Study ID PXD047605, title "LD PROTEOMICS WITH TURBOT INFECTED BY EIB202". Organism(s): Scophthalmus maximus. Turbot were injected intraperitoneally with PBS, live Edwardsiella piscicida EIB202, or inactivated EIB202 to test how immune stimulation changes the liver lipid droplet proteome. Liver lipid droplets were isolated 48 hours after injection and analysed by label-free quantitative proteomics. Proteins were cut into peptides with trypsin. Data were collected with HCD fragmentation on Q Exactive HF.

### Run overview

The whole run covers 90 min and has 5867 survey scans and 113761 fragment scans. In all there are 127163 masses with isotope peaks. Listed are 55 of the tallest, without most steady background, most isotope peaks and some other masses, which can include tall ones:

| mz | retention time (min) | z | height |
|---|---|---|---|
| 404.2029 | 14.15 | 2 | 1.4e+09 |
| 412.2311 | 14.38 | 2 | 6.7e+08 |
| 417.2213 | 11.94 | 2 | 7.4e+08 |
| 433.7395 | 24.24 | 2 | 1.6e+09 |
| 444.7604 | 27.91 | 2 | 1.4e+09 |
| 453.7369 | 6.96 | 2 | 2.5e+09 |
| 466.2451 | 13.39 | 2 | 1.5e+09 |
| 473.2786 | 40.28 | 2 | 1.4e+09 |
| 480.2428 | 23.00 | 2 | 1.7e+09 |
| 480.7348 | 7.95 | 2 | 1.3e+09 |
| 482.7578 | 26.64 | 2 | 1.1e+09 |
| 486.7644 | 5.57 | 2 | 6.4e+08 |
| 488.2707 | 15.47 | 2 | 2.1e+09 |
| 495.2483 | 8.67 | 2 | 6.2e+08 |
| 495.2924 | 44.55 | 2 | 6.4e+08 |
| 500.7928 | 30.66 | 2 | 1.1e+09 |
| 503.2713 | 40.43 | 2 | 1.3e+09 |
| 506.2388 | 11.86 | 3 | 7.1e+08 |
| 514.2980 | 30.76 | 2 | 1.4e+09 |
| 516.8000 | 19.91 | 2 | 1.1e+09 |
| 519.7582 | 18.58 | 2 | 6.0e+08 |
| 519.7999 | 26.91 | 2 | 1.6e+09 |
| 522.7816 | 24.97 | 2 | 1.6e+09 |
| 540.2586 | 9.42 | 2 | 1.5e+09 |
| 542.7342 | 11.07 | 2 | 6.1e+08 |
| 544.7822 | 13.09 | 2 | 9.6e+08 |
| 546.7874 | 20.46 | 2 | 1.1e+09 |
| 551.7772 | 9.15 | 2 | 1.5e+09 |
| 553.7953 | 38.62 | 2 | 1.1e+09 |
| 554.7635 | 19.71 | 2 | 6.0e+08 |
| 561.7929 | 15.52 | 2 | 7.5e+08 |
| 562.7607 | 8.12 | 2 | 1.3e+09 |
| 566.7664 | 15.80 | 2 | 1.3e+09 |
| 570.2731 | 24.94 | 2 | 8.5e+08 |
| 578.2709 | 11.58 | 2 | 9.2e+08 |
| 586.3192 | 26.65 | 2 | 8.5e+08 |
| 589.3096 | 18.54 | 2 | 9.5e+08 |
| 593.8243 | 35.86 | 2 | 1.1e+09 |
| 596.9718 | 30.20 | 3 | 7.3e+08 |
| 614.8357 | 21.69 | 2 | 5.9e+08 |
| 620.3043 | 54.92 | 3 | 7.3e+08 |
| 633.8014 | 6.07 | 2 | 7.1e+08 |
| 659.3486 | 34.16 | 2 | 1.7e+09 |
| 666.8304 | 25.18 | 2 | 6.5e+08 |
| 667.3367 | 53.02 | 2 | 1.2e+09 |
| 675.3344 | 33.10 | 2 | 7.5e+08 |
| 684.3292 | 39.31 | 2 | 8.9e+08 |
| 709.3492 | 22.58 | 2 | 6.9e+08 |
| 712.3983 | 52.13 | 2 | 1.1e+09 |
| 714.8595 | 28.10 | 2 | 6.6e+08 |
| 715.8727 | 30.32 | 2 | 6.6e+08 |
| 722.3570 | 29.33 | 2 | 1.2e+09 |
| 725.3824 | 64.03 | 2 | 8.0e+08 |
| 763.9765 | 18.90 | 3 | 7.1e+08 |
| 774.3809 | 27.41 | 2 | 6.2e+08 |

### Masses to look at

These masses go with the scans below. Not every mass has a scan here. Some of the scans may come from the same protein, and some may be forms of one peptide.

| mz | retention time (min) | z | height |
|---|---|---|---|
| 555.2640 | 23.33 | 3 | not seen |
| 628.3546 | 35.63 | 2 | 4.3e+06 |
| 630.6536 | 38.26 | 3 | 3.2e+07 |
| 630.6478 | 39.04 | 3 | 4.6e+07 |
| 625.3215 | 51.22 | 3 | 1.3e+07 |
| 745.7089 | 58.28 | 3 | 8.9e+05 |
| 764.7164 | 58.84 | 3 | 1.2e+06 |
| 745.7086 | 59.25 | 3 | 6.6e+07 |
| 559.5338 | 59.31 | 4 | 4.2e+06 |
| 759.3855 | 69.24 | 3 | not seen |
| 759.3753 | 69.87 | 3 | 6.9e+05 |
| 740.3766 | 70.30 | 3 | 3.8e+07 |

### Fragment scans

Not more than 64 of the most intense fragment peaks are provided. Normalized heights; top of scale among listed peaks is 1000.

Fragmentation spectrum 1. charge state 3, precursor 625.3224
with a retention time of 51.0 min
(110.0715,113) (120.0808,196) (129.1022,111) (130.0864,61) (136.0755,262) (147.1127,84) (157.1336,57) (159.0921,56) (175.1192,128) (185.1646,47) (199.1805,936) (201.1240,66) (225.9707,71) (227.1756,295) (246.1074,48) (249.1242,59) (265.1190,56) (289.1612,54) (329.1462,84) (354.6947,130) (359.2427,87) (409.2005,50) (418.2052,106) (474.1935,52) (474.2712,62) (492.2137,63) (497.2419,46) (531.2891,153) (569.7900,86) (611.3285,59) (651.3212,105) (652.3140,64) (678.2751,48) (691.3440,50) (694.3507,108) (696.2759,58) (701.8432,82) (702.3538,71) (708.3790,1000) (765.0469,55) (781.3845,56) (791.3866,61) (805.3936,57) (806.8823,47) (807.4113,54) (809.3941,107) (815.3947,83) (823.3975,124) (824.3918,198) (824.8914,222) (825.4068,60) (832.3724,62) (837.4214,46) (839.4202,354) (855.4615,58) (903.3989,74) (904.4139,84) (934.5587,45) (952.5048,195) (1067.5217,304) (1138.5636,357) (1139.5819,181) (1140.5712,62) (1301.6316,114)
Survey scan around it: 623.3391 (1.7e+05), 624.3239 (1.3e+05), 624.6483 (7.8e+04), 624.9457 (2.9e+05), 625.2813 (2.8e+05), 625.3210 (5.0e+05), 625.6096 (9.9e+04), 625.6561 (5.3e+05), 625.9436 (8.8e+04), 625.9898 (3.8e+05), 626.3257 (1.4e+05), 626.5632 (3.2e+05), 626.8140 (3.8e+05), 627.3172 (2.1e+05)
Labelled peaks:
y1 +R	175.12
y3 +LA	359.24
y4 +D	474.27
y5 +H	611.33
y6 +P	708.38
y6(2+)	354.69
y7 +M	839.42
y8 +L	952.50
y9 +D	1067.52
y10 +A	1138.56
y10(2+)	569.79
y11 +Y	1301.63
y11(2+)	651.32
y12(2+) +T	701.84
y15(2+) +SGT	824.39
b2 +LL	227.18
b8	807.41
y6-17	691.34
y15-18(2+)	815.39
a2	199.18
int LS	201.12
int SGT	246.11
int TY	265.12
imm(H)	110.07
imm(Y)	136.08
y15(2+) iso1	824.89
Likeliest peptide: LLSGTTYADLMPHDLAR
Certainty: 0.99

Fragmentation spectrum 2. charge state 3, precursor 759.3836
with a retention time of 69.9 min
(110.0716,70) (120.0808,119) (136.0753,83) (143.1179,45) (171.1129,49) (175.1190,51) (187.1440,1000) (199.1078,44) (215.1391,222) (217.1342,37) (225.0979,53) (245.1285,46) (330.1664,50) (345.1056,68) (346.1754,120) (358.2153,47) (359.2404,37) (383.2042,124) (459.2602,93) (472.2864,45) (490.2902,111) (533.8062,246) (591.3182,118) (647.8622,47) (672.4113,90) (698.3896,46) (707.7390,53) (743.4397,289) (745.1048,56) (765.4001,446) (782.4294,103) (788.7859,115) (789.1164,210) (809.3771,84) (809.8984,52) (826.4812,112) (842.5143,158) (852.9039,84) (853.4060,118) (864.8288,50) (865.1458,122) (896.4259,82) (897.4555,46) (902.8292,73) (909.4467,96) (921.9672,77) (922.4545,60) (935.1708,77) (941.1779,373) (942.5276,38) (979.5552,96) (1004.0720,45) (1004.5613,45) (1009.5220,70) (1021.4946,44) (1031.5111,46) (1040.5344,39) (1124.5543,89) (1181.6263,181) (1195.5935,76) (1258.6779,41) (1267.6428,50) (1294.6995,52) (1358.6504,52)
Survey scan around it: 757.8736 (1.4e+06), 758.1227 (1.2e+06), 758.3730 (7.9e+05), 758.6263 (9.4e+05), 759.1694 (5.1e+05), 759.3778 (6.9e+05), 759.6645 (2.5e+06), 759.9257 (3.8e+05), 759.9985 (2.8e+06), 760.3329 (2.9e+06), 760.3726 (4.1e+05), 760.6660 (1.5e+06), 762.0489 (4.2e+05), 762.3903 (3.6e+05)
Labelled peaks:
y1 +R	175.12
y3 +LA	359.24
y6 +PH[Carbamidomethyl]D	765.40
y6(2+)	383.20
y8 +LM	1009.52
y9 +D	1124.55
y10 +A	1195.59
y11 +Y	1358.65
y15(2+)	852.90
y16(2+) +L	909.45
b2 +TP	199.11
b3 +F	346.18
b4 +L	459.26
b7-18	698.39
a2	171.11
int PFL	358.22
imm(H)	110.07
imm(F)	120.08
imm(Y)	136.08
y15(2+) iso1	853.41
Likeliest peptide: TPFLLSGTTYADLMPH[Carbamidomethyl]DLAR
Certainty: 0.65
Also possible: TPFLLSGTTYADLMPHD[Carbamidomethyl]LAR, 0.10

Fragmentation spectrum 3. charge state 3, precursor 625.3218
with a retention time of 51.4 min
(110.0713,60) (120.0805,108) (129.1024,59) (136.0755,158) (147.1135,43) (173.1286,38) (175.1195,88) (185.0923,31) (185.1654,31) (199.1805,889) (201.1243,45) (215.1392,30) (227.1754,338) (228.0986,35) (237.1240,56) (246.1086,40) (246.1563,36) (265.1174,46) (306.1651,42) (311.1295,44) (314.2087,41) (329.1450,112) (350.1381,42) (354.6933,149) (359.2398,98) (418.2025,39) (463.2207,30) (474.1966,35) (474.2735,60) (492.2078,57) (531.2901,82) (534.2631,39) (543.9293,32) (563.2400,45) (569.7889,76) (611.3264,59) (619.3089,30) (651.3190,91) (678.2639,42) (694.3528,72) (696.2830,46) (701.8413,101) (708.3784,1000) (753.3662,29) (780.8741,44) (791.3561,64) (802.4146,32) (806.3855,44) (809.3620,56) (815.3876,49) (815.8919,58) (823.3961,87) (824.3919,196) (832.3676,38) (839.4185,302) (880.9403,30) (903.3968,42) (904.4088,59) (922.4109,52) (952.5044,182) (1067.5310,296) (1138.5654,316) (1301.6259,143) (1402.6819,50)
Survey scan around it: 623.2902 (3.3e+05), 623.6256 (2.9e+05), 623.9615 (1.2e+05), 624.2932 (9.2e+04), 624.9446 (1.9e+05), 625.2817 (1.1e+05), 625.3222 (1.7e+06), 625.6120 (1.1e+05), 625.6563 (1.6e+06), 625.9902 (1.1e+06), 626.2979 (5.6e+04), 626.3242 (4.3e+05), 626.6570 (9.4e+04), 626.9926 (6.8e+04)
Same precursor as scan 1 and at about the same time. Recurring here: that scan's y8, y9, y10, y10(2+), y11, y11(2+), y12(2+) and y15(2+).
Labelled peaks:
y1 +R	175.12
y2 +A	246.16
y3 +L	359.24
y4 +D	474.27
y5 +H	611.33
y5(2+)	306.17
y6 +P	708.38
y6(2+)	354.69
y7 +M	839.42
y8 +L	952.50
y9 +D	1067.53
y9(2+)	534.26
y10 +A	1138.57
y10(2+)	569.79
y11 +Y	1301.63
y11(2+)	651.32
y12 +T	1402.68
y12(2+)	701.84
y14(2+) +GT	780.87
y15(2+) +S	824.39
y16(2+) +L	880.94
b2 +LL	227.18
b3 +S	314.21
y15-18(2+)	815.39
a2	199.18
prec-18(3+)	619.31
int LS-28	173.13
int LS	201.12
int SGT-18	228.10
int TY-28	237.12
int SGT	246.11
int TY	265.12
int YADL	463.22
imm(H)	110.07
imm(Y)	136.08
y15-18(2+) iso1	815.89
Likeliest peptide: LLSGTTYADLMPHDLAR
Certainty: 0.99

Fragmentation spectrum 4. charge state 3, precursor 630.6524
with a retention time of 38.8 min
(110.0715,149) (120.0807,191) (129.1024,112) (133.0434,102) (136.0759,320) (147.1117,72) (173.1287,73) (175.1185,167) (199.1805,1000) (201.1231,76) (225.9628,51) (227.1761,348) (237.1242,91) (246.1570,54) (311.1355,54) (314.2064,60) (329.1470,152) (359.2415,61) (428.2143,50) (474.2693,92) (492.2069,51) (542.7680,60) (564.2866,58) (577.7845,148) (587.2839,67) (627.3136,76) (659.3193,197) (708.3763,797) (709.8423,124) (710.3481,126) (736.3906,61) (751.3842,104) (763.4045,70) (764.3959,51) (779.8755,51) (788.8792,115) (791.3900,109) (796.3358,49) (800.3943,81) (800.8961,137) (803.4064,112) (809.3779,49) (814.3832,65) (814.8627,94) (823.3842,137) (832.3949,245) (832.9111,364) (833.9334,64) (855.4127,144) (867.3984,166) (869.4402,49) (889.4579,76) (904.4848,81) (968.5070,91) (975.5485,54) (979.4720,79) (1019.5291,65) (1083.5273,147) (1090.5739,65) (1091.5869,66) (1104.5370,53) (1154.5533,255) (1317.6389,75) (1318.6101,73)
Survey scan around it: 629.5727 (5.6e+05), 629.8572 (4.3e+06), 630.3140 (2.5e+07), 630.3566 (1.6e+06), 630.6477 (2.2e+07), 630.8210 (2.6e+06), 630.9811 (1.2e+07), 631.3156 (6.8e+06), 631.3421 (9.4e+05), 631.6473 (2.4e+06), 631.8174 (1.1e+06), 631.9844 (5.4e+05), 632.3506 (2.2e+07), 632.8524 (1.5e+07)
Relative to scan 1, this peptide measures about 15.99 Da heavier. Recurring here: that scan's b2, y1, y3, y4 and y6. Moved by the same mass, divided by the ion's charge: that scan's y7 to 855.41, y8 to 968.51, y9 to 1083.53, y10 to 1154.55, y10(2+) to 577.78.
Labelled peaks:
y1 +R	175.12
y2 +A	246.16
y3 +L	359.24
y4 +D	474.27
y6 +PH	708.38
y7 +M[Oxidation]	855.41
y7(2+)	428.21
y8 +L	968.51
y9 +D	1083.53
y10 +A	1154.55
y10(2+)	577.78
y11 +Y	1317.64
y11(2+)	659.32
y12(2+) +T	709.84
y14(2+) +GT	788.88
y15(2+) +S	832.39
b2 +LL	227.18
b3 +S	314.21
b7	736.39
y9-64	1019.53
y10-64	1090.57
y14-18(2+)	779.88
y15-64(2+)	800.39
y15-18(2+)	823.38
a2	199.18
int LS-28	173.13
int LS	201.12
imm(H)	110.07
imm(Y)	136.08
y12(2+) iso1	710.35
y15-64(2+) iso1	800.90
y10-64 iso1	1091.59
Likeliest peptide: LLSGTTYADLM[Oxidation]PHDLAR
Certainty: 0.99

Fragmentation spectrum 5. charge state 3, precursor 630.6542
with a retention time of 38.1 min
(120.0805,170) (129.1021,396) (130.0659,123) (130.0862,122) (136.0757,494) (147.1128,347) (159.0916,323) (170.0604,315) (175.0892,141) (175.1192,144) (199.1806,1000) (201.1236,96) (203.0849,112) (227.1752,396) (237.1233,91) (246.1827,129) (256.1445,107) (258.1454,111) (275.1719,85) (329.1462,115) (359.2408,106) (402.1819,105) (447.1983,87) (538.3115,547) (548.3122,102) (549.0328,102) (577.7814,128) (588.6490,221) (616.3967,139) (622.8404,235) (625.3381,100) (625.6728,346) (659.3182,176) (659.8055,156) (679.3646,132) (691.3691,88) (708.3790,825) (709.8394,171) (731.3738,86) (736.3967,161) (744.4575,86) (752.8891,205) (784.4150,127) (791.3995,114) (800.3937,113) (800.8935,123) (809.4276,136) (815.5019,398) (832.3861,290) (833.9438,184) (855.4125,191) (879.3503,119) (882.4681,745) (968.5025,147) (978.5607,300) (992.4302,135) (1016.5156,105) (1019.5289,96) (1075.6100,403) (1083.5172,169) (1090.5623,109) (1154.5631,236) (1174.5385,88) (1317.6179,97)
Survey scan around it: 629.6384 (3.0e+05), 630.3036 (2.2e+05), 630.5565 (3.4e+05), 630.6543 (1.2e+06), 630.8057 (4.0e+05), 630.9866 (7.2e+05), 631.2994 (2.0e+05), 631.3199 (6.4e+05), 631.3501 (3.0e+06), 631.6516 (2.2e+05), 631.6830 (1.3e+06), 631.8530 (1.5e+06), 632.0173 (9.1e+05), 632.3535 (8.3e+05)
Same precursor as scan 4. Shared peaks include that scan's y8, y9, y10, y10(2+), y11, y11(2+), y12(2+) and y15(2+).
Labelled peaks:
y1 +R	175.12
y3 +LA	359.24
y6 +PHD	708.38
y7 +M[Oxidation]	855.41
y8 +L	968.50
y9 +D	1083.52
y10 +A	1154.56
y10(2+)	577.78
y11 +Y	1317.62
y11(2+)	659.32
y12(2+) +T	709.84
y15(2+) +SGT	832.39
b2 +LL	227.18
b7	736.40
y9-64	1019.53
y10-64	1090.56
y15-64(2+)	800.39
a2	199.18
int LSG	258.15
imm(Y)	136.08
y15-64(2+) iso1	800.89
Likeliest peptide: LLSGTTYADLM[Oxidation]PHDLAR
Certainty: 0.99

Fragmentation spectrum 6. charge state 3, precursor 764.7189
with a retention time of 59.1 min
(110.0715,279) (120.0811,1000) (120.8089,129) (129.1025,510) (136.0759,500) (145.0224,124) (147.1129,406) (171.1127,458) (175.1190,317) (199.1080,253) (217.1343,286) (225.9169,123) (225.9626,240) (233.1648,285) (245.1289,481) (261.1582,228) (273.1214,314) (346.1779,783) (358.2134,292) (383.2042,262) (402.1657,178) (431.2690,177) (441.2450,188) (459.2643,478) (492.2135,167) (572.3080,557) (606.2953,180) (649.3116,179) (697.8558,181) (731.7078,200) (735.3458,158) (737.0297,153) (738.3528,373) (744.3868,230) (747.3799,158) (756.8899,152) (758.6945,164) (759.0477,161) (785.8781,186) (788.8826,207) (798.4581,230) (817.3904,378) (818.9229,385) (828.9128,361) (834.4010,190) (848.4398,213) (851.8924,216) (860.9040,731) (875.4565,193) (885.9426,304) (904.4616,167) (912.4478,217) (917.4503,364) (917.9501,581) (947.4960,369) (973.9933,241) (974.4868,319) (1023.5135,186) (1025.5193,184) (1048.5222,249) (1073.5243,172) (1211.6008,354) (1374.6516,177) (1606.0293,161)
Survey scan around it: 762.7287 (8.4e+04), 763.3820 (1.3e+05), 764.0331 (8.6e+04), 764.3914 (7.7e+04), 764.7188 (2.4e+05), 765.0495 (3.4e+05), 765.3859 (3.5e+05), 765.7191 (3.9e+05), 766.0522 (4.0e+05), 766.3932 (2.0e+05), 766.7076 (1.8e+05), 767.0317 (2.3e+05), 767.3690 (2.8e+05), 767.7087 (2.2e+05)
Labelled peaks:
y1 +R	175.12
y6(2+)	383.20
y7 +M[Oxidation]	912.45
y8 +L	1025.52
y10 +AD	1211.60
y10(2+)	606.30
y11 +Y	1374.65
y12(2+) +T	738.35
y13(2+) +T	788.88
y14(2+) +G	817.39
y15(2+) +S	860.90
y16(2+) +L	917.45
y17(2+) +L	973.99
b2 +TP	199.11
b3 +F	346.18
b4 +L	459.26
y6-18	747.38
y7-64	848.44
y15-18(2+)	851.89
b4-18	441.25
a2	171.11
a4	431.27
prec-17(3+)	759.05
int PF-28	217.13
int PF	245.13
int PFL	358.21
imm(H)	110.07
imm(F)	120.08
imm(Y)	136.08
y16(2+) iso1	917.95
y17(2+) iso1	974.49
Likeliest peptide: TPFLLSGTTYADLM[Oxidation]PH[Carbamidomethyl]DLAR
Certainty: 0.60
Also possible: TPFLLSGTTYADLM[Oxidation]PHD[Carbamidomethyl]LAR, 0.10

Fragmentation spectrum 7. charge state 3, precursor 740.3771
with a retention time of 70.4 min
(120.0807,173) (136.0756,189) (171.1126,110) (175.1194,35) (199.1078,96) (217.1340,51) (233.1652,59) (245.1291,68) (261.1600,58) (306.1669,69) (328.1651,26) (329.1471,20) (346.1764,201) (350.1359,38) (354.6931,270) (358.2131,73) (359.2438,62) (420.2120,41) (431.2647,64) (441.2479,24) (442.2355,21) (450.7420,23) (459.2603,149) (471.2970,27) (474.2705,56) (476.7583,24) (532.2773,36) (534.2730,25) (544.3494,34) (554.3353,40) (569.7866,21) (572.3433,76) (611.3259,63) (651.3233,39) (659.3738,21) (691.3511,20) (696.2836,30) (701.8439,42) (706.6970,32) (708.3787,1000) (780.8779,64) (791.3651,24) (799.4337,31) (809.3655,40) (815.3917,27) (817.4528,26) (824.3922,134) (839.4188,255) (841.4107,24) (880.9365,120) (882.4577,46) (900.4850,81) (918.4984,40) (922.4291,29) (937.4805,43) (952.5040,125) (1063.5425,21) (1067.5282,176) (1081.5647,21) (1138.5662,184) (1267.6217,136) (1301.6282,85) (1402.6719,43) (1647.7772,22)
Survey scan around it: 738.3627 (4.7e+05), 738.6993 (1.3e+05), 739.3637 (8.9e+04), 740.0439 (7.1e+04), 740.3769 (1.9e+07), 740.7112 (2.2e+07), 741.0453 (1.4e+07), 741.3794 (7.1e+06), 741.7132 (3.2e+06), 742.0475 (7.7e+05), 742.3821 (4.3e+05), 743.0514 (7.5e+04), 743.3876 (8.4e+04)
Relative to scan 1, this peptide measures about 345.16 Da heavier. The peaks in common include that scan's y8, y9, y10, y10(2+), y11, y11(2+), y12(2+) and y15(2+). Shifted by that mass: that scan's b2 to 572.34 (b5 here).
Labelled peaks:
y1 +R	175.12
y3 +LA	359.24
y4 +D	474.27
y5 +H	611.33
y5(2+)	306.17
y6 +P	708.38
y6(2+)	354.69
y7 +M	839.42
y7(2+)	420.21
y8 +L	952.50
y8(2+)	476.76
y9 +D	1067.53
y9(2+)	534.27
y10 +A	1138.57
y10(2+)	569.79
y11 +Y	1301.63
y11(2+)	651.32
y12 +T	1402.67
y12(2+)	701.84
y14(2+) +GT	780.88
y15 +S	1647.78
y15(2+)	824.39
y16(2+) +L	880.94
y17(2+) +L	937.48
y19(3+) +PF	706.70
b2 +TP	199.11
b3 +F	346.18
b4 +L	459.26
b5 +L	572.34
b6 +S	659.37
b8 +GT	817.45
b9 +T	918.50
b10 +Y	1081.56
b12 +AD	1267.62
y6-17	691.35
y15-18(2+)	815.39
b3-18	328.17
b4-18	441.25
b5-18	554.34
b8-18	799.43
b9-18	900.49
b10-18	1063.54
a2	171.11
a4	431.26
a5	544.35
int PF-28	217.13
int FL-28	233.17
int PF	245.13
int FL	261.16
int YAD	350.14
int PFL	358.21
int PFLL	471.30
imm(F)	120.08
imm(Y)	136.08
Likeliest peptide: TPFLLSGTTYADLMPHDLAR
Certainty: 0.99

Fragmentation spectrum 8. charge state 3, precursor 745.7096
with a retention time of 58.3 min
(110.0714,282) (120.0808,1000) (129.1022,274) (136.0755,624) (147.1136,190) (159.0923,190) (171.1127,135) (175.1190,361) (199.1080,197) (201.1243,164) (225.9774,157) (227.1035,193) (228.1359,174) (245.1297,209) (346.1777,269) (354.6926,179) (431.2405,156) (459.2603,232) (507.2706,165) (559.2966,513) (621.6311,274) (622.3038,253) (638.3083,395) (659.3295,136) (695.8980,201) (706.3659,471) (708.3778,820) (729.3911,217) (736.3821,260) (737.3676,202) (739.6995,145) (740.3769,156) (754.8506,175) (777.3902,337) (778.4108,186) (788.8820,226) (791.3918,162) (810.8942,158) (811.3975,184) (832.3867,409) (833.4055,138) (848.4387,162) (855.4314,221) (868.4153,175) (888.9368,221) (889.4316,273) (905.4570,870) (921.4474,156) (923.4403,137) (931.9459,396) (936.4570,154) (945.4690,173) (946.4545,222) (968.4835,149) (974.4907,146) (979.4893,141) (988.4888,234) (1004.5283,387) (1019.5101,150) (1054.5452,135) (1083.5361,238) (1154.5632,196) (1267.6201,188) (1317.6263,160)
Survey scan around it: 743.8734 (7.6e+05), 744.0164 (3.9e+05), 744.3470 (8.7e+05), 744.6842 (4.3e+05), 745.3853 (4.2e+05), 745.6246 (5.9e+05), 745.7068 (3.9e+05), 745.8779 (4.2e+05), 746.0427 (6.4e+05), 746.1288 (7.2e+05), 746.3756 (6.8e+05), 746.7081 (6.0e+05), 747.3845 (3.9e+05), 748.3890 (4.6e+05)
Compared with scan 7, the neutral mass is about 16.00 Da heavier. Recurring here: scan 7's b2, b3, b4, b12, y1, y6 and y6(2+). Moved by the same mass, divided by the ion's charge: scan 7's y8 to 968.48, y9 to 1083.54, y10 to 1154.56, y11 to 1317.63, y11(2+) to 659.33.
Labelled peaks:
y1 +R	175.12
y6	708.38
y6(2+)	354.69
y8 +LM[Oxidation]	968.48
y9 +D	1083.54
y10 +A	1154.56
y11 +Y	1317.63
y11(2+)	659.33
y14(2+) +GTT	788.88
y15(2+) +S	832.39
y16(2+) +L	888.94
y17(2+) +L	945.47
b2 +TP	199.11
b3 +F	346.18
b4 +L	459.26
b12	1267.62
y17-18(2+)	936.46
a2	171.11
prec-18(3+)	739.70
imm(H)	110.07
imm(F)	120.08
imm(Y)	136.08
y16(2+) iso1	889.43
Likeliest peptide: TPFLLSGTTYADLM[Oxidation]PHDLAR
Certainty: 0.99

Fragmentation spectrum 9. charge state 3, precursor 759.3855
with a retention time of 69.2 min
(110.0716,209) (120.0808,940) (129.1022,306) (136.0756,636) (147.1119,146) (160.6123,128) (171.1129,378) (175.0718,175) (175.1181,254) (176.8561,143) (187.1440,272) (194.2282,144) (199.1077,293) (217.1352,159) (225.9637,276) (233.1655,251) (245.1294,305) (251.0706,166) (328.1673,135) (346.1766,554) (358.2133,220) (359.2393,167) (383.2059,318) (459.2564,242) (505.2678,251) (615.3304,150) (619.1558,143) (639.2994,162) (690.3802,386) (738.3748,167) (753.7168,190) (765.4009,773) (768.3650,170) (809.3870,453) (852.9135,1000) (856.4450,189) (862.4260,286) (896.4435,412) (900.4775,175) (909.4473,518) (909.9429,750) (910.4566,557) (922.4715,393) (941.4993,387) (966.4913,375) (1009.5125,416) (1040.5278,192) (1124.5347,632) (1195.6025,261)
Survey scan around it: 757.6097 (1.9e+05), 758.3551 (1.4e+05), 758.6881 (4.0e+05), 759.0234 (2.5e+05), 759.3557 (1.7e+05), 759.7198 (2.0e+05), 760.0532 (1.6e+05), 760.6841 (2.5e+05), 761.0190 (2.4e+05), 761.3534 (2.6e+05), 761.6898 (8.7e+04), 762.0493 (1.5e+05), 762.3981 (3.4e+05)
Relative to scan 7, this peptide measures about 57.03 Da heavier. Recurring here: that scan's b2, b3, b4, y1 and y3. Shifted by that mass, divided by the ion's charge: that scan's y6 to 765.40, y6(2+) to 383.21, y7 to 896.44, y8 to 1009.51, y8(2+) to 505.27.
Labelled peaks:
y1 +R	175.12
y3 +LA	359.24
y6 +PH[Carbamidomethyl]D	765.40
y6(2+)	383.21
y7 +M	896.44
y8 +L	1009.51
y8(2+)	505.27
y9 +D	1124.53
y10 +A	1195.60
y14(2+)	809.39
y15(2+) +S	852.91
y16(2+) +L	909.45
b2 +TP	199.11
b3 +F	346.18
b4 +L	459.26
b3-18	328.17
b9-18	900.48
a2	171.11
prec-17(3+)	753.72
int PF-28	217.14
int PF	245.13
int PFL	358.21
imm(H)	110.07
imm(F)	120.08
imm(Y)	136.08
y16(2+) iso1	909.94
Likeliest peptide: TPFLLSGTTYADLMPH[Carbamidomethyl]DLAR
Certainty: 0.65
Also possible: TPFLLSGTTYADLMPHD[Carbamidomethyl]LAR, 0.10

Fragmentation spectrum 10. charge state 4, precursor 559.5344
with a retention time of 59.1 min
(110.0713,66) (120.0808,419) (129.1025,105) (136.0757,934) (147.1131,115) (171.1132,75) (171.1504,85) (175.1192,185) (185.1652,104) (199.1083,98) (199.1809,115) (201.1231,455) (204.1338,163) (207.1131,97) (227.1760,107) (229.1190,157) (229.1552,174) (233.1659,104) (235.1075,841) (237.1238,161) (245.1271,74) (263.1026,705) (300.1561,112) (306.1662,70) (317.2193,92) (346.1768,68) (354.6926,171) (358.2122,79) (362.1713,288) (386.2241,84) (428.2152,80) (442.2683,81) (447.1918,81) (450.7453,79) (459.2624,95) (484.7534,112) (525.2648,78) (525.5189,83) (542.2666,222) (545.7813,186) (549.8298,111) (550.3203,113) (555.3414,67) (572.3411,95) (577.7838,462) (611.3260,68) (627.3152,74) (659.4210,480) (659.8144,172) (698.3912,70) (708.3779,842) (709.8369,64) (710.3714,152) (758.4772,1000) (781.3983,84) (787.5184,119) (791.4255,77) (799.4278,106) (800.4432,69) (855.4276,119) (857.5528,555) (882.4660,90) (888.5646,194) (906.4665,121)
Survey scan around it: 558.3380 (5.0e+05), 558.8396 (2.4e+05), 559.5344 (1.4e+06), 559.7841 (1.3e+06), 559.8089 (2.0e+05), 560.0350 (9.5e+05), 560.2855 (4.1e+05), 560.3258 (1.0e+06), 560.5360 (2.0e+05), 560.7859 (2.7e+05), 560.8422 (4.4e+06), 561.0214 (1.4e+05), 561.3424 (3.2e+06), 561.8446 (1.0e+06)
The same neutral mass as scan 8, at another charge. Shared peaks include scan 8's b2, b3, b4, y1, y6 and y6(2+).
Labelled peaks:
y1 +R	175.12
y5	611.33
y5(2+)	306.17
y6 +P	708.38
y6(2+)	354.69
y7 +M[Oxidation]	855.43
y7(2+)	428.22
y8(2+) +L	484.75
y9(2+) +D	542.27
y10(2+) +A	577.78
y12(2+) +TY	709.84
b2 +TP	199.11
b3 +F	346.18
b4 +L	459.26
b5 +L	572.34
b7-18	698.39
b8-18	799.43
a2	171.11
int ADL	300.16
int PFL	358.21
int ADLM[Oxidation]	447.19
imm(H)	110.07
imm(F)	120.08
imm(Y)	136.08
Likeliest peptide: TPFLLSGTTYADLM[Oxidation]PHDLAR
Certainty: 0.99

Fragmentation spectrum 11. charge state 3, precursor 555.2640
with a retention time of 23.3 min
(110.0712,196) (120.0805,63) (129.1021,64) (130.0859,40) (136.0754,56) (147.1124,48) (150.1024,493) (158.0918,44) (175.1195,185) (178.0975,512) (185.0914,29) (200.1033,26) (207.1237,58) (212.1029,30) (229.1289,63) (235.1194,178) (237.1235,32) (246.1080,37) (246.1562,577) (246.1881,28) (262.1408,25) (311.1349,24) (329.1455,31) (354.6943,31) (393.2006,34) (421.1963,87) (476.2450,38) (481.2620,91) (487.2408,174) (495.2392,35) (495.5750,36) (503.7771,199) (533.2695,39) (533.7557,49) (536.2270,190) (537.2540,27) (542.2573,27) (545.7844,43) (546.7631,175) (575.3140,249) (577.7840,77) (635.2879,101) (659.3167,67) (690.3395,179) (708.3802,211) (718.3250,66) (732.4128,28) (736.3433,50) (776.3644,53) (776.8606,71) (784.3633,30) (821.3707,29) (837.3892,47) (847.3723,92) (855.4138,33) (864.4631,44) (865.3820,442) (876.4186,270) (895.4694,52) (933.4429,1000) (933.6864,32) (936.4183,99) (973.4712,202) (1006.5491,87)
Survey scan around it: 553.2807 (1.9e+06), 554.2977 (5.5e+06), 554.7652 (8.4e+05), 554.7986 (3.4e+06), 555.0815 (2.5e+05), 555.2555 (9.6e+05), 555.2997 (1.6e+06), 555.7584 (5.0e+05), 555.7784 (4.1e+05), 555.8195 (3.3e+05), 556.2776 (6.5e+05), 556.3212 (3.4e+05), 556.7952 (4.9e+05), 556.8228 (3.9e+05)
Against scan 4, the neutral mass is about 226.17 Da lighter. Shared peaks include scan 4's y1, y2, y6, y7, y10(2+) and y11(2+).
Labelled peaks:
y1 +R	175.12
y2 +A	246.16
y6	708.38
y6(2+)	354.69
y7 +M[Oxidation]	855.41
y10(2+) +ADL	577.78
y11(2+) +Y	659.32
b3 +SGT	246.11
y1-17	158.09
y2-17	229.13
y8-17(2+)	476.25
y9-17(2+)	533.76
y10-64(2+)	545.78
b4-18	329.15
int LM[Oxidation]PH	495.24
imm(H)	110.07
imm(Y)	136.08
Likeliest peptide: SGTTYADLM[Oxidation]PHDLAR
Certainty: 0.99

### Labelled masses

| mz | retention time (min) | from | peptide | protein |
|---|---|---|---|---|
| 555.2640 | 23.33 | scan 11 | SGTTYADLM[Oxidation]PHDLAR | Trifunctional enzyme subunit beta, mitochondrial (A0A2U9CUL4) |
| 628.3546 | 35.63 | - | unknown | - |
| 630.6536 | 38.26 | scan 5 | LLSGTTYADLM[Oxidation]PHDLAR | Trifunctional enzyme subunit beta, mitochondrial (A0A2U9CUL4) |
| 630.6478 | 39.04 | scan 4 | LLSGTTYADLM[Oxidation]PHDLAR | Trifunctional enzyme subunit beta, mitochondrial (A0A2U9CUL4) |
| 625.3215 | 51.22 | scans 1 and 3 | LLSGTTYADLMPHDLAR | Trifunctional enzyme subunit beta, mitochondrial (A0A2U9CUL4) |
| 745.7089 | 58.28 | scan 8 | TPFLLSGTTYADLM[Oxidation]PHDLAR | Trifunctional enzyme subunit beta, mitochondrial (A0A2U9CUL4) |
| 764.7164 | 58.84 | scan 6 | TPFLLSGTTYADLM[Oxidation]PH[Carbamidomethyl]DLAR (uncertain) | Trifunctional enzyme subunit beta, mitochondrial (A0A2U9CUL4), if the peptide is right |
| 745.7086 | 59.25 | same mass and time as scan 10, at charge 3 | TPFLLSGTTYADLM[Oxidation]PHDLAR | Trifunctional enzyme subunit beta, mitochondrial (A0A2U9CUL4) |
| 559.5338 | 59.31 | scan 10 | TPFLLSGTTYADLM[Oxidation]PHDLAR | Trifunctional enzyme subunit beta, mitochondrial (A0A2U9CUL4) |
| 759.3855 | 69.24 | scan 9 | TPFLLSGTTYADLMPH[Carbamidomethyl]DLAR (uncertain) | Trifunctional enzyme subunit beta, mitochondrial (A0A2U9CUL4), if the peptide is right |
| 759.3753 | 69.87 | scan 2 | TPFLLSGTTYADLMPH[Carbamidomethyl]DLAR (uncertain) | Trifunctional enzyme subunit beta, mitochondrial (A0A2U9CUL4), if the peptide is right |
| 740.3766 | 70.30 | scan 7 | TPFLLSGTTYADLMPHDLAR | Trifunctional enzyme subunit beta, mitochondrial (A0A2U9CUL4) |

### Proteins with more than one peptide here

- Scans 1, 3, 4, 5, 7, 8, 10 and 11: 3 peptides of Trifunctional enzyme subunit beta, mitochondrial (SMAX5B_000114, A0A2U9CUL4). These scans cover residues 61-80 of its 473 residues. Scans 2, 6 and 9 may belong here too.